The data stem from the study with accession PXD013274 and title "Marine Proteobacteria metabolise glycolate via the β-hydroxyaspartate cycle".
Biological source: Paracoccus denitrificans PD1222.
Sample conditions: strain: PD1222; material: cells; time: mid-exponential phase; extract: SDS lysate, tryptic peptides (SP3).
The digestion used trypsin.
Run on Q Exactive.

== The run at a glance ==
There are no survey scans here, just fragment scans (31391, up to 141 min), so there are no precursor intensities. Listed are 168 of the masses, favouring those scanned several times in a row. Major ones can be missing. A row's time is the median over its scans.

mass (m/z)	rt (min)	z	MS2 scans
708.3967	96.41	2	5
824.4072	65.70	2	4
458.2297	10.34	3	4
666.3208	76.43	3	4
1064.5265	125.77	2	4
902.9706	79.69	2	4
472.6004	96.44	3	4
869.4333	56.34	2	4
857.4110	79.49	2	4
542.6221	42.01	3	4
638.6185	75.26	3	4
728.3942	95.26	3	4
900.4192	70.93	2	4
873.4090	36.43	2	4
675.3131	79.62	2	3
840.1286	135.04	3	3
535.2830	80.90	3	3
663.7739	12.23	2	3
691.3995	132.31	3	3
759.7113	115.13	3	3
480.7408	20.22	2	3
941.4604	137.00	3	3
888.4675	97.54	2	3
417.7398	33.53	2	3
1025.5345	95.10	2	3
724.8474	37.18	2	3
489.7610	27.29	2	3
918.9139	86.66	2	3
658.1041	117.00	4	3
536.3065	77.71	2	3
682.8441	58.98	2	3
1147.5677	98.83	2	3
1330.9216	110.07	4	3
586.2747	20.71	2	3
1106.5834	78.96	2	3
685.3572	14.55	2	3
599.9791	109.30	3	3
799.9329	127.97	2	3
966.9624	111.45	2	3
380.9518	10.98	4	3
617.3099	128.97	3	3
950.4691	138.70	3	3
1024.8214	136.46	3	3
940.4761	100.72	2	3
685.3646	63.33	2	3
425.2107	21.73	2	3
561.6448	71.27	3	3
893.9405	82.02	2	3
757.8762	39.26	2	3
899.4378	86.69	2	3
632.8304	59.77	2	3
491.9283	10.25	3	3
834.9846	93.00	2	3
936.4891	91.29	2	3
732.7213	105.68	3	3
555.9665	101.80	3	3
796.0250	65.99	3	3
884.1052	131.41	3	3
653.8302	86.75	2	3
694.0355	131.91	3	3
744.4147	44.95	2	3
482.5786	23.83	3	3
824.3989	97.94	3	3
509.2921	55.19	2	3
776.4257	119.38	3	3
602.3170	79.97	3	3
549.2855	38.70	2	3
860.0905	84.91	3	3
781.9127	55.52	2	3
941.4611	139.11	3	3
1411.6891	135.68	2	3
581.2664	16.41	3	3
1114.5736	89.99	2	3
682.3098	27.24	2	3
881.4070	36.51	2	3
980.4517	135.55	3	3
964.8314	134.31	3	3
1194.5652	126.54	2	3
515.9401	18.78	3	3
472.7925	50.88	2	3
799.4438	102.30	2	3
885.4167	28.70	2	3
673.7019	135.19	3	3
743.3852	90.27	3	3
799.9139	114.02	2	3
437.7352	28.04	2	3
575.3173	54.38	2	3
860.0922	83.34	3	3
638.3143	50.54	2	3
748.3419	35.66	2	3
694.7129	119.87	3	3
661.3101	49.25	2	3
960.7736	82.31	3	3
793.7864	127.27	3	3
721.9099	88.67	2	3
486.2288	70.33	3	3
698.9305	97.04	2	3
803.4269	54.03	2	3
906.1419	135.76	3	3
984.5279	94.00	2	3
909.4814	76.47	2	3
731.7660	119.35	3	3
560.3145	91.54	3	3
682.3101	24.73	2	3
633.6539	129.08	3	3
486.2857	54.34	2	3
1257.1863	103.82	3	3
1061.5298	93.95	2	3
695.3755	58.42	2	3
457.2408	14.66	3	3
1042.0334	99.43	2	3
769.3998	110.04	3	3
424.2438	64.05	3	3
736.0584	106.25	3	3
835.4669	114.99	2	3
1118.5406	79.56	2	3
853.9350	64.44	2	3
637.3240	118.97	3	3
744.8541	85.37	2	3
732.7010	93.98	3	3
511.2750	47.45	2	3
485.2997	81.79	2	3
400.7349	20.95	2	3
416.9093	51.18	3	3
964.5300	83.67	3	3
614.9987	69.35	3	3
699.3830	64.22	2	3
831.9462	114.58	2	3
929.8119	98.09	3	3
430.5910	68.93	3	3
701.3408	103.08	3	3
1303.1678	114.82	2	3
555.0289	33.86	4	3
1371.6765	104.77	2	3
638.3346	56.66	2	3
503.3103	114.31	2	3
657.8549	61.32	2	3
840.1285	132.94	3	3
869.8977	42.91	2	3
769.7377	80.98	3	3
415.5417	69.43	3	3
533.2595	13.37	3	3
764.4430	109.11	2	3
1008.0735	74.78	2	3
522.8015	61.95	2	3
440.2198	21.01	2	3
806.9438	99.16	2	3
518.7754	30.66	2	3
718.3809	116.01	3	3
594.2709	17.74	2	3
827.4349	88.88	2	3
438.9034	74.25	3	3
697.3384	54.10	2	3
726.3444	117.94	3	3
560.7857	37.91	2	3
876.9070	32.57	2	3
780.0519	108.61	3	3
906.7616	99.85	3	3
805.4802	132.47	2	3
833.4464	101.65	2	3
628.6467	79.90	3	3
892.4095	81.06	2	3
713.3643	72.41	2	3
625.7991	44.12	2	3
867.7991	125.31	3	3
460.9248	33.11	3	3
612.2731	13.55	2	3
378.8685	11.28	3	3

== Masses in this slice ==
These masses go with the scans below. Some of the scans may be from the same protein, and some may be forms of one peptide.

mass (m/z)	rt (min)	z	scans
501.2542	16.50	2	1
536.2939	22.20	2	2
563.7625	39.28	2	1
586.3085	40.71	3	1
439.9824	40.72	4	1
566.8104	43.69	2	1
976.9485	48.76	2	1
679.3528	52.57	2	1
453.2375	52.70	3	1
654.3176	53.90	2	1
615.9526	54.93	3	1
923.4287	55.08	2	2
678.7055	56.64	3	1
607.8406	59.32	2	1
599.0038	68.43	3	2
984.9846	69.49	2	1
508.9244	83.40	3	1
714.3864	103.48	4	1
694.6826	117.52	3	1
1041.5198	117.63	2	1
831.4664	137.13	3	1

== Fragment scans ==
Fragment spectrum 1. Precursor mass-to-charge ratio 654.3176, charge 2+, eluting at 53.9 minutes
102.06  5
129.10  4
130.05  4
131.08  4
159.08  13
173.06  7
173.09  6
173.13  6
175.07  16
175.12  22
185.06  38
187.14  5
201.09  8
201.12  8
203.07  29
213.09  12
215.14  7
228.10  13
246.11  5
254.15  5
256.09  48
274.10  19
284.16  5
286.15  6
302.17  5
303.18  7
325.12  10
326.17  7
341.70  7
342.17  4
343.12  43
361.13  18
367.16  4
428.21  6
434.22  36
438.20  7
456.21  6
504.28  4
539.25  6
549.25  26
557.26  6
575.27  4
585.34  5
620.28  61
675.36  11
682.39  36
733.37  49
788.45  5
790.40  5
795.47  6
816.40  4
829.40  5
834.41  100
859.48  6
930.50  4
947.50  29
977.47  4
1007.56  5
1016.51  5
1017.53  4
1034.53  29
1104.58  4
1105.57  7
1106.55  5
Likeliest peptide: DSASLTLADMQR
Probability correct: 0.99
Marked peaks: 131.08 = internal SA-CO; 159.08 = internal SA; 173.13 = internal SL-CO; 175.07 = a2; 175.12 = y1; 185.06 = b2-H2O; 187.14 = internal LT-CO; 201.12 = internal SL; 203.07 = b2; 215.14 = internal LT; 246.11 = a3; 256.09 = b3-H2O; 274.10 = b3; 284.16 = internal SLT-H2O; 286.15 = y2-NH3; 302.17 = internal SLT; 303.18 = y2; 343.12 = b4-H2O; 361.13 = b4; 434.22 = y3; 456.21 = b5-H2O; 549.25 = y4; 557.26 = b6-H2O; 575.27 = b6; 620.28 = y5; 733.37 = y6; 816.40 = y7-H2O; 834.41 = y7; 947.50 = y8; 1016.51 = y9-H2O; 1034.53 = y9; 1105.57 = y10

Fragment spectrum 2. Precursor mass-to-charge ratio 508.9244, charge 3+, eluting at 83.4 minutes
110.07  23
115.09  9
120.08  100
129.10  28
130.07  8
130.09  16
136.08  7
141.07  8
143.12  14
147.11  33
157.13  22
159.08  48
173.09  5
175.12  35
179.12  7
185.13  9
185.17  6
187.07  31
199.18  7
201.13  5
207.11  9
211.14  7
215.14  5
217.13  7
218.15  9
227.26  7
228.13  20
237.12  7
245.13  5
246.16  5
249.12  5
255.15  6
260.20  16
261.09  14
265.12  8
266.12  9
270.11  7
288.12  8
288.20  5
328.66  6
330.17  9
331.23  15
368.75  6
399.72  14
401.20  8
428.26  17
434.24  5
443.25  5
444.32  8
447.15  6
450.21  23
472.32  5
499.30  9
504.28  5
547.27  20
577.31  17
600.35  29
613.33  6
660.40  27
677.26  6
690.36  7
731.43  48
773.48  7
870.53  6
Likeliest peptide: MEGETFVASEILAK
Probability correct: 0.99
Marked peaks: 120.08 = imm. F; 129.10 = y1-H2O; 130.09 = y1-NH3; 147.11 = y1; 201.13 = y2-NH3; 218.15 = y2; 261.09 = b2; 270.11 = internal GET-H2O; 288.12 = internal GET; 330.17 = internal SEI; 331.23 = y3; 401.20 = internal ASEI; 443.25 = internal SEIL; 444.32 = y4; 447.15 = b4; 660.40 = y6; 677.26 = b6-H2O; 731.43 = y7

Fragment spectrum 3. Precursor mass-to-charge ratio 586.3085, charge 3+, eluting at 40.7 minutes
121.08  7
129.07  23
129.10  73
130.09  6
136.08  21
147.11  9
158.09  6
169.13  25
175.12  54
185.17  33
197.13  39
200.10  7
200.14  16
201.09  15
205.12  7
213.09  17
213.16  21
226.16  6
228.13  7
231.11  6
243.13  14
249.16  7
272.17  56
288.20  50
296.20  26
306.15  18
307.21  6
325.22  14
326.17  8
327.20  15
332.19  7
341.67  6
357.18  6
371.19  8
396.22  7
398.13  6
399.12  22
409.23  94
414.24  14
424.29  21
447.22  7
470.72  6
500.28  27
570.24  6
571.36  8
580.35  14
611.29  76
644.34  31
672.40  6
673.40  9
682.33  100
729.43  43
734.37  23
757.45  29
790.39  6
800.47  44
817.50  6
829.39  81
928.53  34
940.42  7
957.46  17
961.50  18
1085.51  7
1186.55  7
Likeliest peptide: KPVVFTGAQFASDHPR
Probability correct: 0.99
Marked peaks: 129.07 = internal GA; 158.09 = y1-NH3; 169.13 = internal PV-CO; 175.12 = y1; 197.13 = internal PV; 200.10 = internal AQ; 205.12 = y3^2; 226.16 = b2; 272.17 = y2; 296.20 = internal PVV; 306.15 = y5^2; 307.21 = b3-H2O; 325.22 = b3; 341.67 = y6^2; 409.23 = y3; 424.29 = b4; 470.72 = y8-NH3^2; 571.36 = b5; 611.29 = y5; 672.40 = b6; 682.33 = y6; 729.43 = b7; 734.37 = b14-H2O^2; 800.47 = b8; 829.39 = y7; 928.53 = b9; 940.42 = y8-NH3; 957.46 = y8; 1085.51 = y10; 1186.55 = y11

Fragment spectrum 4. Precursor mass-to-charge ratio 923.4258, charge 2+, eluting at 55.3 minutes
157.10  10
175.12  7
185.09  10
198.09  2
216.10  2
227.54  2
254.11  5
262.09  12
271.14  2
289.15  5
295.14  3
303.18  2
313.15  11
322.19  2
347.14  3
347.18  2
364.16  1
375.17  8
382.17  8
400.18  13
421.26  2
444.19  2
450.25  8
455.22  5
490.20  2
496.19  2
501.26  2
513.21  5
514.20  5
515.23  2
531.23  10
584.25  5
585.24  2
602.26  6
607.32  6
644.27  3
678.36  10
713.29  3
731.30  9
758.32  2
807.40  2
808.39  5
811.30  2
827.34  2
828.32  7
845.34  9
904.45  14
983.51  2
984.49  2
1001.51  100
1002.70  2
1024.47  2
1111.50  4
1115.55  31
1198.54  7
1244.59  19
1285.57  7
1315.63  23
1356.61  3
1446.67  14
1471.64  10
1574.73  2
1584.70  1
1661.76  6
Likeliest peptide: SPSQMAENPPEAGEVFR
Probability correct: 0.99
Marked peaks: 157.10 = a2; 175.12 = y1; 185.09 = b2; 198.09 = internal SQ-H2O; 216.10 = internal SQ; 254.11 = b3-H2O; 295.14 = internal PSQ-H2O; 313.15 = internal PSQ; 322.19 = y2; 347.14 = internal SQM; 382.17 = b4-H2O; 400.18 = b4; 421.26 = y3; 444.19 = internal PSQM; 501.26 = y9^2; 513.21 = b5-H2O; 514.20 = b5-NH3; 515.23 = internal PSQMA; 531.23 = b5; 584.25 = b6-H2O; 585.24 = b6-NH3; 602.26 = b6; 607.32 = y5; 644.27 = internal PSQMAE; 678.36 = y6; 713.29 = b7-H2O; 731.30 = b7; 807.40 = y7; 827.34 = b8-H2O; 828.32 = b8-NH3; 845.34 = b8; 904.45 = y8; 984.49 = y9-NH3; 1001.51 = y9; 1115.55 = y10; 1244.59 = y11; 1315.63 = y12; 1446.67 = y13; 1574.73 = y14; 1661.76 = y15
Probably co-isolated: M(+15.99)NIDASSSTDSGVDFGAR/2 at m/z 923.40, with 262.09 = b2; 303.18 = y3; 375.17 = b3; 450.25 = y4; 490.20 = b4; 808.39 = y8; 1024.47 = y10; 1111.50 = y11; 1198.54 = y12; 1285.57 = y13; 1356.61 = y14; 1471.64 = y15

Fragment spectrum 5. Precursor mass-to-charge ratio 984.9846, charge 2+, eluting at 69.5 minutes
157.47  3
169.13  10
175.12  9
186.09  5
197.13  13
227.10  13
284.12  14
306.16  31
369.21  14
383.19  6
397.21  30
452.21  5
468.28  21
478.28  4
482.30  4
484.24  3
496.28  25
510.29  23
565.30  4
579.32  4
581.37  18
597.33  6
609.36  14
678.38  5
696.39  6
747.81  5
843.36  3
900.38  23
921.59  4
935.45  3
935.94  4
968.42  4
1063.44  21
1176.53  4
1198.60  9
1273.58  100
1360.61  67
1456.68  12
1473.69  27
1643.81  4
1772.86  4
Likeliest peptide: VPEGLLSPIYGGGGGGHDMR
Probability correct: 0.99
Marked peaks: 169.13 = a2; 175.12 = y1; 197.13 = b2; 227.10 = internal PE; 284.12 = internal PEG; 306.16 = y2; 383.19 = b4; 397.21 = internal PEGL; 468.28 = a5; 496.28 = b5; 510.29 = internal PEGLL; 581.37 = a6; 597.33 = internal PEGLLS; 609.36 = b6; 678.38 = b7-H2O; 696.39 = b7; 843.36 = y9; 900.38 = y10; 935.45 = y19^2; 935.94 = y19^2+i; 1063.44 = y11; 1176.53 = y12; 1273.58 = y13; 1360.61 = y14; 1456.68 = y15-NH3; 1473.69 = y15; 1643.81 = y17; 1772.86 = y18

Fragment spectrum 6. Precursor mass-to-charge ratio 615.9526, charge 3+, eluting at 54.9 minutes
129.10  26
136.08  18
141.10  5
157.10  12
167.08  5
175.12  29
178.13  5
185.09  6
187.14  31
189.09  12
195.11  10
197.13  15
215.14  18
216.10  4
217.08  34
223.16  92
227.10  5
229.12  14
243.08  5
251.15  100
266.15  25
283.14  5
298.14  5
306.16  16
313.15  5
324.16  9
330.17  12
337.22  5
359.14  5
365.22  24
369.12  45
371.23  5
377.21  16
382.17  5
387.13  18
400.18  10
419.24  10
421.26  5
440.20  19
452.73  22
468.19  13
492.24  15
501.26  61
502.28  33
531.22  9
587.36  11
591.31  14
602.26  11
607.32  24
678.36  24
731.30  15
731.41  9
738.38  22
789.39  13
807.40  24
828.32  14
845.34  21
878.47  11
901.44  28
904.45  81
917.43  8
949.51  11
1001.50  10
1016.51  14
Same neutral mass as scan 4, in a different charge state and at about the same time. Recurring here: scan 4's y1, y3, y5, y6, y7, y8, y9 and y9^2.
Likeliest peptide: SPSQMAENPPEAGEVFR
Probability correct: 0.99
Marked peaks: 157.10 = a2; 167.08 = b2-H2O; 175.12 = y1; 185.09 = b2; 298.14 = internal PEA; 313.15 = internal PSQ; 324.16 = internal PPE; 382.17 = b4-H2O; 400.18 = b4; 421.26 = y3; 452.73 = y8^2; 501.26 = y9^2; 531.22 = b5; 602.26 = b6; 607.32 = y5; 678.36 = y6; 731.30 = b7; 789.39 = y7-H2O; 807.40 = y7; 828.32 = b8-NH3; 845.34 = b8; 904.45 = y8; 1001.50 = y9

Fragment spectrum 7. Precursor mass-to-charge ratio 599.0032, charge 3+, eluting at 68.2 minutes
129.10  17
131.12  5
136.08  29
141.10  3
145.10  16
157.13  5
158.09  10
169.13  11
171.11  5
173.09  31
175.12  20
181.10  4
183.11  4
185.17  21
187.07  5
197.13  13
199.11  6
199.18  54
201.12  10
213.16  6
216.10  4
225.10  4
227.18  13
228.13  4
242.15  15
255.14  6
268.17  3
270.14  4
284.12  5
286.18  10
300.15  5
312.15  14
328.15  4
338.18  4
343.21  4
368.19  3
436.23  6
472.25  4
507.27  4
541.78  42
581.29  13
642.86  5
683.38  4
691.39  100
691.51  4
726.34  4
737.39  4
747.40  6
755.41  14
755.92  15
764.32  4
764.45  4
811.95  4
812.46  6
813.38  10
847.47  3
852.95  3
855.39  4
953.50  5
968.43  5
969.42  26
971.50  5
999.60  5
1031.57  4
Likeliest peptide: TALQPPRPGGVTLAFGGR
Probability correct: 0.99
Marked peaks: 145.10 = a2; 158.09 = y1-NH3; 173.09 = b2; 175.12 = y1; 268.17 = b3-H2O; 286.18 = b3; 436.23 = y4; 507.27 = y5; 642.86 = y13^2; 691.39 = y14^2; 747.40 = b7-NH3; 755.41 = y15^2; 755.92 = y15^2+i; 764.45 = b7; 811.95 = y16^2; 812.46 = y16^2+i; 847.47 = y17^2; 1031.57 = y11

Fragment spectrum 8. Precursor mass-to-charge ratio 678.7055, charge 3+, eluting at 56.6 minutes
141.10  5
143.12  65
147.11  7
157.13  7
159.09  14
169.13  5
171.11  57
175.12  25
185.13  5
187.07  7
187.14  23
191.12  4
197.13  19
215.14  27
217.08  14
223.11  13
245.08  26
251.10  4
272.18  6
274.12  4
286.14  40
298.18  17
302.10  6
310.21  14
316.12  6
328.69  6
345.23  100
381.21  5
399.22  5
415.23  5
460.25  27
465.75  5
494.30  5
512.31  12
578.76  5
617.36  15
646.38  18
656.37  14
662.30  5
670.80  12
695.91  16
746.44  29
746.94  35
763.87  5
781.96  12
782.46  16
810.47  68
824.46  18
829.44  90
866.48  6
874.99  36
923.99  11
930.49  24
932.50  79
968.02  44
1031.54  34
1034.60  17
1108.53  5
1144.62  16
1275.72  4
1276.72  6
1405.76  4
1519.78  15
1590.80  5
Likeliest peptide: VADEGATVTRPLPAPVDGLR
Probability correct: 0.99
Marked peaks: 143.12 = a2; 169.13 = internal PV-CO; 171.11 = b2; 175.12 = y1; 187.07 = internal AD; 197.13 = internal PV; 217.08 = internal DE-CO; 245.08 = internal DE; 286.14 = b3; 302.10 = internal DEG; 316.12 = internal ADE; 328.69 = y6^2; 345.23 = y3; 460.25 = y4; 646.38 = y12^2; 656.37 = y6; 695.91 = y13^2; 746.44 = y14^2; 746.94 = y14^2+i; 781.96 = y15^2; 782.46 = y15^2+i; 810.47 = y16^2; 824.46 = y8; 866.48 = y17-NH3^2; 874.99 = y17^2; 923.99 = y18-NH3^2; 930.49 = b19^2; 932.50 = y18^2; 968.02 = y19^2; 1034.60 = y10

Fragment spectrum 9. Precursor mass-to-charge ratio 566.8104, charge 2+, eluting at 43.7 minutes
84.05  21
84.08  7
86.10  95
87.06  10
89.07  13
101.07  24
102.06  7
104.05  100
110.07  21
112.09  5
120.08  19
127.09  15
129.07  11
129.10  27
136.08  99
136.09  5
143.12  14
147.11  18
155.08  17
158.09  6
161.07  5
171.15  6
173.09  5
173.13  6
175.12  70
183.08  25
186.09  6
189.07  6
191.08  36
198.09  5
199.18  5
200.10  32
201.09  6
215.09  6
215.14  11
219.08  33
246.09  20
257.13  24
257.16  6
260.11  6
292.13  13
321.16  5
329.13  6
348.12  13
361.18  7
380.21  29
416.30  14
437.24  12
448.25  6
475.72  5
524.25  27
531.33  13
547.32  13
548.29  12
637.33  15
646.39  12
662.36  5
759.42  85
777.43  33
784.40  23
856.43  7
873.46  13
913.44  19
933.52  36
Likeliest peptide: AQGVMVVVSSR
Probability correct: 0.99
Marked peaks: 84.05 = imm. Q-NH3; 101.07 = imm. Q; 104.05 = imm. M; 112.09 = imm. R-NH3; 158.09 = y1-NH3; 175.12 = y1; 183.08 = b2-NH3; 200.10 = b2; 257.13 = b3; 380.21 = y7-H2O^2; 448.25 = y4; 547.32 = y5; 646.39 = y6; 759.42 = y7-H2O; 777.43 = y7; 933.52 = y9
Probably co-isolated: M(+15.99)AEFIYGER/2 at m/z 566.26, with 219.08 = b2; 348.12 = b3; 361.18 = y3; 524.25 = y4; 637.33 = y5; 784.40 = y6; 913.44 = y7

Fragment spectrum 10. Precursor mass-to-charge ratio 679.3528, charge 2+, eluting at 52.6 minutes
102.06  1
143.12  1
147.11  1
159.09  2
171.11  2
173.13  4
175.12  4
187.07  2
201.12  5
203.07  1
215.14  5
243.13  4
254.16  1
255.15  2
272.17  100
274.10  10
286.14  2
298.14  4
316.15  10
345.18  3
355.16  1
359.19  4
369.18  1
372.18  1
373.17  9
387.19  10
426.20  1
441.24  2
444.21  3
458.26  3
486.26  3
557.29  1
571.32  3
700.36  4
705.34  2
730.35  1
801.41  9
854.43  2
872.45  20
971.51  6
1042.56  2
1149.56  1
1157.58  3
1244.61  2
Likeliest peptide: ISDAVATELADPR
Probability correct: 0.99
Marked peaks: 102.06 = imm. E; 143.12 = internal AV-CO; 171.11 = internal AV; 173.13 = a2; 175.12 = y1; 187.07 = internal DA; 201.12 = b2; 203.07 = internal SD; 215.14 = internal EL-CO; 243.13 = internal EL; 254.16 = y2-H2O; 255.15 = y2-NH3; 272.17 = y2; 274.10 = internal SDA; 286.14 = internal DAV; 298.14 = b3-H2O; 316.15 = b3; 359.19 = a4; 369.18 = b4-H2O; 373.17 = internal SDAV; 387.19 = b4; 458.26 = a5; 486.26 = b5; 557.29 = b6; 571.32 = y5; 700.36 = y6; 801.41 = y7; 854.43 = y8-H2O; 872.45 = y8; 1042.56 = y10; 1157.58 = y11; 1244.61 = y12

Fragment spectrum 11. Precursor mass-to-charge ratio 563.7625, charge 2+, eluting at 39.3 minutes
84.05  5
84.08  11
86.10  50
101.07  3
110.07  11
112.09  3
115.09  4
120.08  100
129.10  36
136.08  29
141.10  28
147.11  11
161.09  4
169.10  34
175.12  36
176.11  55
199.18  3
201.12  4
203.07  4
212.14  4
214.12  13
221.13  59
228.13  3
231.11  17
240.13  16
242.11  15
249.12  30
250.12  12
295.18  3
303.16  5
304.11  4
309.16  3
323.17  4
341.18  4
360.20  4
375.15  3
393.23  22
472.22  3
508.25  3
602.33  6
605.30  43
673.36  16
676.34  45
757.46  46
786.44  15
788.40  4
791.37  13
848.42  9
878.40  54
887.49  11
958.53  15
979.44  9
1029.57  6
Likeliest peptide: FTSDAPDAFR
Probability correct: 0.99
Marked peaks: 112.09 = imm. R-NH3; 120.08 = imm. F; 141.10 = internal AP-CO; 169.10 = internal AP; 175.12 = y1; 203.07 = internal SD; 221.13 = a2; 231.11 = b2-H2O; 249.12 = b2; 303.16 = y5^2; 304.11 = internal TSD; 393.23 = y3; 508.25 = y4; 605.30 = y5; 676.34 = y6; 791.37 = y7; 878.40 = y8; 979.44 = y9

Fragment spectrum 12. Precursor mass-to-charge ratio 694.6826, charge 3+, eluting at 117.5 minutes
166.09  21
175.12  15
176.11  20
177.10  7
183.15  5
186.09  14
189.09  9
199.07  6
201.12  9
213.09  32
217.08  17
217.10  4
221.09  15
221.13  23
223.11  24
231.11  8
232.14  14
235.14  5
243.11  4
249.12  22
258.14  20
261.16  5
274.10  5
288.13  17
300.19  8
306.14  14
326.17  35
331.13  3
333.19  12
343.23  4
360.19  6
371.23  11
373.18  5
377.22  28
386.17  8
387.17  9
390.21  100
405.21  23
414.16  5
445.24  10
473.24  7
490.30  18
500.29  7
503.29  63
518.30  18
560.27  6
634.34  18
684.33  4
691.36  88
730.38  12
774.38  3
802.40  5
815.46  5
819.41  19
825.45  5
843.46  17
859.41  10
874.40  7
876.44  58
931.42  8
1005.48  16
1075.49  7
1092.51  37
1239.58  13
Likeliest peptide: FTGVLPDLFSEGQGMIGTGR
Probability correct: 0.99
Marked peaks: 175.12 = y1; 186.09 = internal GQ; 189.09 = internal SE-CO; 199.07 = internal SE-H2O; 213.09 = internal PD; 217.08 = internal SE; 221.13 = a2; 231.11 = b2-H2O; 232.14 = y2; 243.11 = internal GQG; 249.12 = b2; 258.14 = internal TGV; 261.16 = internal LF; 274.10 = internal SEG; 288.13 = b3-H2O; 306.14 = b3; 326.17 = internal LPD; 333.19 = y3; 371.23 = internal TGVL; 373.18 = y4-NH3; 377.22 = a4; 390.21 = y4; 405.21 = b4; 473.24 = internal PDLF; 490.30 = a5; 500.29 = b5-H2O; 503.29 = y5; 518.30 = b5; 560.27 = internal PDLFS; 634.34 = y6; 691.36 = y7; 730.38 = b7; 802.40 = y8-NH3; 819.41 = y8; 825.45 = b8-H2O; 843.46 = b8; 859.41 = y9-NH3; 876.44 = y9; 1005.48 = y10; 1075.49 = y11-NH3; 1092.51 = y11; 1239.58 = y12

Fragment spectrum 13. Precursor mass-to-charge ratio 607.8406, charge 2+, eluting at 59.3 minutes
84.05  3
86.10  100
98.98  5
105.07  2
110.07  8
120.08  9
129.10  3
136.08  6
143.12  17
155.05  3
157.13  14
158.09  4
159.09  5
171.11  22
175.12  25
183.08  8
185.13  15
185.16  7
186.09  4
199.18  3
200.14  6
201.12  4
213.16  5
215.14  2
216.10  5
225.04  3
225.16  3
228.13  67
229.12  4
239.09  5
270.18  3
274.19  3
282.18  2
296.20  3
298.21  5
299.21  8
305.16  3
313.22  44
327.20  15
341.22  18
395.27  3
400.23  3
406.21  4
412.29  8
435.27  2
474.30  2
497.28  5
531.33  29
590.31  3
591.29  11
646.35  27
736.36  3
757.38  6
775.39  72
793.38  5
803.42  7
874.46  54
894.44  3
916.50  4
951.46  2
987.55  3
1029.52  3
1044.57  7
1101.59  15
Likeliest peptide: LGGLVEDGSLVR
Probability correct: 0.99
Marked peaks: 84.05 = imm. E-H2O; 86.10 = imm. L/I; 143.12 = a2; 158.09 = y1-NH3; 171.11 = b2; 175.12 = y1; 185.16 = internal LV-CO; 200.14 = a3; 201.12 = internal SL; 213.16 = internal LV; 228.13 = b3; 229.12 = internal VE; 270.18 = internal GLV; 274.19 = y2; 313.22 = a4; 327.20 = internal GGLV; 341.22 = b4; 474.30 = y4; 531.33 = y5; 646.35 = y6; 757.38 = y7-H2O; 775.39 = y7; 874.46 = y8; 987.55 = y9; 1044.57 = y10; 1101.59 = y11

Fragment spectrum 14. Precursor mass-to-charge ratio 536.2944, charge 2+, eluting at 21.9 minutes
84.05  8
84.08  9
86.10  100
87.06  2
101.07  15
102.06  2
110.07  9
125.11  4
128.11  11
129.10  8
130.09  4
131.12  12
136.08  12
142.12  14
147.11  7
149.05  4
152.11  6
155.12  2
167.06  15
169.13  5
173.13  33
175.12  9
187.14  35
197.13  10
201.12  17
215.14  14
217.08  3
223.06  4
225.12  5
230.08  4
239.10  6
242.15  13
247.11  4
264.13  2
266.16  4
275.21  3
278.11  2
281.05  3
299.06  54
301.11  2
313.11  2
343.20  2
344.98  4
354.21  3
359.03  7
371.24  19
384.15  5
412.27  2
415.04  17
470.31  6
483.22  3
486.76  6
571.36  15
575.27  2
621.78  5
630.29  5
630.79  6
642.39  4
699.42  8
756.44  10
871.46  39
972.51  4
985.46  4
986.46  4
Likeliest peptide: VTDGGATVPVR
Probability correct: 0.99
Marked peaks: 173.13 = a2; 175.12 = y1; 201.12 = b2; 230.08 = internal DGG; 301.11 = internal DGGA; 354.21 = y3-NH3; 371.24 = y3; 470.31 = y4; 483.22 = b6-H2O; 486.76 = y10^2; 571.36 = y5; 642.39 = y6; 699.42 = y7; 756.44 = y8; 871.46 = y9; 972.51 = y10

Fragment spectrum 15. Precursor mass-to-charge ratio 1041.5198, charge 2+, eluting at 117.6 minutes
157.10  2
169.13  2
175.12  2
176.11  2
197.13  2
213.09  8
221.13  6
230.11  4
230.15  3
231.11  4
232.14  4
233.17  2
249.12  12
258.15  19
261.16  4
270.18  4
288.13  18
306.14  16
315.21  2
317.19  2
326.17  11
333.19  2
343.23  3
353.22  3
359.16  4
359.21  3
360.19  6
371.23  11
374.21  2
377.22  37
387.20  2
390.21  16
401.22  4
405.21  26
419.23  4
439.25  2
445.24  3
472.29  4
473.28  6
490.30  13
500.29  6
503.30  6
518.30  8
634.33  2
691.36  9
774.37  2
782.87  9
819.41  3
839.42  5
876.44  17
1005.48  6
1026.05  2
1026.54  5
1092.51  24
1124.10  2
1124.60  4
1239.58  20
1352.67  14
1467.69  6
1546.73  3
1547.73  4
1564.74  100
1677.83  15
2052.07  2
Same neutral mass as scan 12, in a different charge state and at about the same time. Shared peaks include scan 12's y5, y6, y7, y8, y9, y10, y11 and y12.
Likeliest peptide: FTGVLPDLFSEGQGMIGTGR
Probability correct: 0.99
Marked peaks: 157.10 = internal GV; 175.12 = y1; 213.09 = internal PD; 221.13 = a2; 231.11 = b2-H2O; 232.14 = y2; 233.17 = internal LF-CO; 249.12 = b2; 258.15 = internal TGV; 261.16 = internal LF; 270.18 = internal GVL; 288.13 = b3-H2O; 306.14 = b3; 326.17 = internal LPD; 333.19 = y3; 371.23 = internal TGVL; 377.22 = a4; 387.20 = b4-H2O; 390.21 = y4; 405.21 = b4; 439.25 = internal LPDL; 490.30 = a5; 500.29 = b5-H2O; 503.30 = y5; 518.30 = b5; 634.33 = y6; 691.36 = y7; 782.87 = y15^2; 819.41 = y8; 839.42 = y16^2; 876.44 = y9; 1005.48 = y10; 1092.51 = y11; 1239.58 = y12; 1352.67 = y13; 1467.69 = y14; 1546.73 = y15-H2O; 1547.73 = y15-NH3; 1564.74 = y15; 1677.83 = y16

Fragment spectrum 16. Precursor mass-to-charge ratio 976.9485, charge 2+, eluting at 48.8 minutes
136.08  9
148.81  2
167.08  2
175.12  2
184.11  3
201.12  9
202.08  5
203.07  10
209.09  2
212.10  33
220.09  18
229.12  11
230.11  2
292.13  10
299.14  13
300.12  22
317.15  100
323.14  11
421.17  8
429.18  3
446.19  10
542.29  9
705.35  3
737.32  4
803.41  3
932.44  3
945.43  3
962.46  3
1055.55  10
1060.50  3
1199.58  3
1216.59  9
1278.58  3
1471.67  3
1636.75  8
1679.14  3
Likeliest peptide: EVMDSLKEQGVYQEPNS
Probability correct: 0.99
Marked peaks: 136.08 = imm. Y; 184.11 = internal PN-CO; 201.12 = a2; 202.08 = y2-H2O; 203.07 = y2-NH3; 212.10 = internal PN; 220.09 = y2; 229.12 = b2; 292.13 = internal YQ; 299.14 = y3-H2O; 300.12 = y3-NH3; 317.15 = y3; 421.17 = internal YQE; 446.19 = y4; 932.44 = b8; 1060.50 = b9; 1216.59 = b11; 1636.75 = b14

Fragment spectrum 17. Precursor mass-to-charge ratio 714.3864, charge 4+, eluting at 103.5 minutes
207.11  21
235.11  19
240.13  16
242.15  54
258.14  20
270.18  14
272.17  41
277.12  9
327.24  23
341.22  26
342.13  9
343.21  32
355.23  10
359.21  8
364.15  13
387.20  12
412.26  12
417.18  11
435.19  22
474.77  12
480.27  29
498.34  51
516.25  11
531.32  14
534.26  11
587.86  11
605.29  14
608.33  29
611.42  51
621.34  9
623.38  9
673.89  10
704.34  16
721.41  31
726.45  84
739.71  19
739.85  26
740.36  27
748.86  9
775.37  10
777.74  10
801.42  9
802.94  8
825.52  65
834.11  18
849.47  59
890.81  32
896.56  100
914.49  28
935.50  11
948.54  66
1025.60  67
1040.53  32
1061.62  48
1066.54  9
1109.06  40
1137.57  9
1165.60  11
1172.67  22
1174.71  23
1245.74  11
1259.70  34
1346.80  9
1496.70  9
Likeliest peptide: IAGIVALHGTDAMEETALLVQLQHAPR
Probability correct: 0.99
Marked peaks: 242.15 = b3; 270.18 = internal GIV; 272.17 = y2; 327.24 = a4; 341.22 = internal LVQ; 343.21 = y3; 355.23 = b4; 474.77 = y8^2; 480.27 = y4; 531.32 = y9^2; 587.86 = y10^2; 608.33 = y5; 623.38 = y11^2; 673.89 = y12^2; 721.41 = y6; 739.71 = y20^3; 802.94 = y14^2; 834.11 = y23^3; 849.47 = y7; 890.81 = y25^3; 914.49 = y26^3; 948.54 = y8; 1040.53 = y19^2; 1061.62 = y9; 1109.06 = y20^2; 1165.60 = y21^2; 1174.71 = y10; 1245.74 = y11; 1346.80 = y12

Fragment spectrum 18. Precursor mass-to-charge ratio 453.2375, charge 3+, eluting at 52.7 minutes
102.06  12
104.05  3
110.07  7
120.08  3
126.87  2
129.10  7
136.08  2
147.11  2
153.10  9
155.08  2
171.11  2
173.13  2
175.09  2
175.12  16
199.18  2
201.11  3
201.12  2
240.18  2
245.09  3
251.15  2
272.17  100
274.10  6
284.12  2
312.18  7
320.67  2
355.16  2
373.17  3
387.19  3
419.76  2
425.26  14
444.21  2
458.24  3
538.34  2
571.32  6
Same neutral mass as scan 10, in a different charge state and at about the same time. The peaks in common include that scan's b2, b4, y1, y2 and y5.
Likeliest peptide: ISDAVATELADPR
Probability correct: 0.99
Marked peaks: 102.06 = imm. E; 171.11 = internal AV; 173.13 = a2; 175.12 = y1; 201.12 = b2; 272.17 = y2; 274.10 = internal SDA; 284.12 = internal ADP; 373.17 = internal SDAV; 387.19 = b4; 458.24 = y4; 571.32 = y5

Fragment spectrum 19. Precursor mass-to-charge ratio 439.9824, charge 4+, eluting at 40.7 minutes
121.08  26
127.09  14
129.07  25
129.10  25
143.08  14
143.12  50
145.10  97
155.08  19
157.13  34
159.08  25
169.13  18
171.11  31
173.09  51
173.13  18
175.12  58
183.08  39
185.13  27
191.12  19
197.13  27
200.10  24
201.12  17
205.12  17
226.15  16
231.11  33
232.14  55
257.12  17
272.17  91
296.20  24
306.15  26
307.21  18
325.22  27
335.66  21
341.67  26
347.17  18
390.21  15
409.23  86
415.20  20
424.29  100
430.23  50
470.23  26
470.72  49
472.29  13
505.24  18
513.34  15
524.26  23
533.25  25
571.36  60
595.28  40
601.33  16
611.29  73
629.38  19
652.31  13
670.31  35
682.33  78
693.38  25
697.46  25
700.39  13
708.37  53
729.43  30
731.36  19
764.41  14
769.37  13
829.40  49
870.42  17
Same neutral mass as scan 3, at another charge and at about the same time. Shared peaks include scan 3's y2, y3, y3^2, y5, y5^2, y6, y6^2 and y7.
Likeliest peptide: KPVVFTGAQFASDHPR
Probability correct: 0.99
Marked peaks: 129.07 = internal GA; 159.08 = internal TG; 169.13 = internal PV-CO; 175.12 = y1; 197.13 = internal PV; 200.10 = internal AQ; 205.12 = y3^2; 226.15 = b2; 257.12 = internal GAQ; 272.17 = y2; 296.20 = internal PVV; 306.15 = y5^2; 307.21 = b3-H2O; 325.22 = b3; 341.67 = y6^2; 347.17 = internal AQF; 409.23 = y3; 415.20 = y7^2; 424.29 = b4; 470.23 = y8-H2O^2; 470.72 = y8-NH3^2; 524.26 = y4; 571.36 = b5; 611.29 = y5; 682.33 = y6; 729.43 = b7; 829.40 = y7

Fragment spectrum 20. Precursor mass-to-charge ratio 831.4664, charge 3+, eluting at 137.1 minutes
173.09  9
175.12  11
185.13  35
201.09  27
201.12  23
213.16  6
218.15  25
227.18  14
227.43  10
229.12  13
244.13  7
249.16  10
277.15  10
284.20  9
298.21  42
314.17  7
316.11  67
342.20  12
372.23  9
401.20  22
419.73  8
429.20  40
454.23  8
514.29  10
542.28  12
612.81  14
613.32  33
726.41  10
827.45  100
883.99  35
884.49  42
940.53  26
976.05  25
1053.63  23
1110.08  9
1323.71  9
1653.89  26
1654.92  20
Likeliest peptide: AEDLLALLPSMAVDLRPQEVLAK
Probability correct: 0.90
Marked peaks: 173.09 = a2; 185.13 = internal LA; 201.09 = b2; 201.12 = y2-NH3; 213.16 = internal VL; 218.15 = y2; 227.18 = internal LL; 229.12 = internal DL; 284.20 = internal VLA; 298.21 = internal LLA; 316.11 = b3; 342.20 = internal DLL; 401.20 = a4; 429.20 = b4; 514.29 = a5; 542.28 = b5; 613.32 = b6; 726.41 = b7; 827.45 = y15^2; 883.99 = y16^2; 884.49 = y16^2+i; 940.53 = y17^2; 976.05 = y18^2; 1053.63 = y9; 1653.89 = y15

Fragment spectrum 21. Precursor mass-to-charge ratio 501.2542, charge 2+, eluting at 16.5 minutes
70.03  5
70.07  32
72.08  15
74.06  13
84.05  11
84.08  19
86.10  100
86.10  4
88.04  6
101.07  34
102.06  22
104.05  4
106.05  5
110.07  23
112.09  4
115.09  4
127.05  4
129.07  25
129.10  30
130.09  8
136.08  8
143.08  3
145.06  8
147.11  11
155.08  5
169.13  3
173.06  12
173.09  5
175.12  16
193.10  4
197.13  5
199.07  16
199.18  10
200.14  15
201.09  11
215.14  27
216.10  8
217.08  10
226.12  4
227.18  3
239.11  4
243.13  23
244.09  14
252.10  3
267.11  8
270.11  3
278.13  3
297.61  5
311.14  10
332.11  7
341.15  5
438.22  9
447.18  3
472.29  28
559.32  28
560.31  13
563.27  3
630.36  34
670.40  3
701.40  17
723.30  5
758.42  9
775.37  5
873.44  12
Likeliest peptide: GADGAASPSLR
Probability correct: 0.99
Marked peaks: 70.07 = imm. P; 86.10 = imm. L/I; 88.04 = imm. D; 101.07 = a2; 112.09 = imm. R-NH3; 115.09 = internal AA-CO; 129.07 = b2; 143.08 = internal AA; 145.06 = internal DG-CO; 173.06 = internal DG; 175.12 = y1; 216.10 = a3; 244.09 = b3; 472.29 = y4; 559.32 = y5; 630.36 = y6; 701.40 = y7; 758.42 = y8; 873.44 = y9

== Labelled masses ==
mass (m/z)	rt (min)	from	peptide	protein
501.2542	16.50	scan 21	GADGAASPSLR	Asparaginase (A1B9W4)
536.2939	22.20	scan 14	VTDGGATVPVR	ccmE
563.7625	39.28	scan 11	FTSDAPDAFR	Asparaginase (A1B9W4)
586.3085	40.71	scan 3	KPVVFTGAQFASDHPR	Asparaginase (A1B9W4)
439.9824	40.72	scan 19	KPVVFTGAQFASDHPR	Asparaginase (A1B9W4)
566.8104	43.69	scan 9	AQGVMVVVSSR	Asparaginase (A1B9W4)
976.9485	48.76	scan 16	EVMDSLKEQGVYQEPNS	ccmE
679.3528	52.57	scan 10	ISDAVATELADPR	Asparaginase (A1B9W4)
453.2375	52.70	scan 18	ISDAVATELADPR	Asparaginase (A1B9W4)
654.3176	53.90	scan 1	DSASLTLADMQR	Asparaginase (A1B9W4)
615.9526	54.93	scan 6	SPSQMAENPPEAGEVFR	ccmE
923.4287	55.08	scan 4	SPSQMAENPPEAGEVFR	ccmE
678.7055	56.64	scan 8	VADEGATVTRPLPAPVDGLR	Asparaginase (A1B9W4)
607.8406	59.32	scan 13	LGGLVEDGSLVR	ccmE
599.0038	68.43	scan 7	TALQPPRPGGVTLAFGGR	Asparaginase (A1B9W4)
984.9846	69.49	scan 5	VPEGLLSPIYGGGGGGHDMR	Asparaginase (A1B9W4)
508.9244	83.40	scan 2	MEGETFVASEILAK	ccmE
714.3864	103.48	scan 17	IAGIVALHGTDAMEETALLVQLQHAPR	Asparaginase (A1B9W4)
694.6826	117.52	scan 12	FTGVLPDLFSEGQGMIGTGR	ccmE
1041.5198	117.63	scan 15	FTGVLPDLFSEGQGMIGTGR	ccmE
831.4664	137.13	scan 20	AEDLLALLPSMAVDLRPQEVLAK	Asparaginase (A1B9W4)

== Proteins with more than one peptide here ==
- Scans 1, 3, 5, 7, 8, 9, 10, 11, 17, 18, 19, 20 and 21: 11 peptides of Asparaginase (Pden_4244, A1B9W4). These scans cover residues 32-133, 146-163, 173-182, 184-203 and 252-282 of its 327 residues.
- Scans 2, 4, 6, 12, 13, 14, 15 and 16: 6 peptides of Cytochrome c-type biogenesis protein CcmE (ccmE, A1B946). These scans cover residues 40-68, 78-122 and 131-147 of its 147 residues.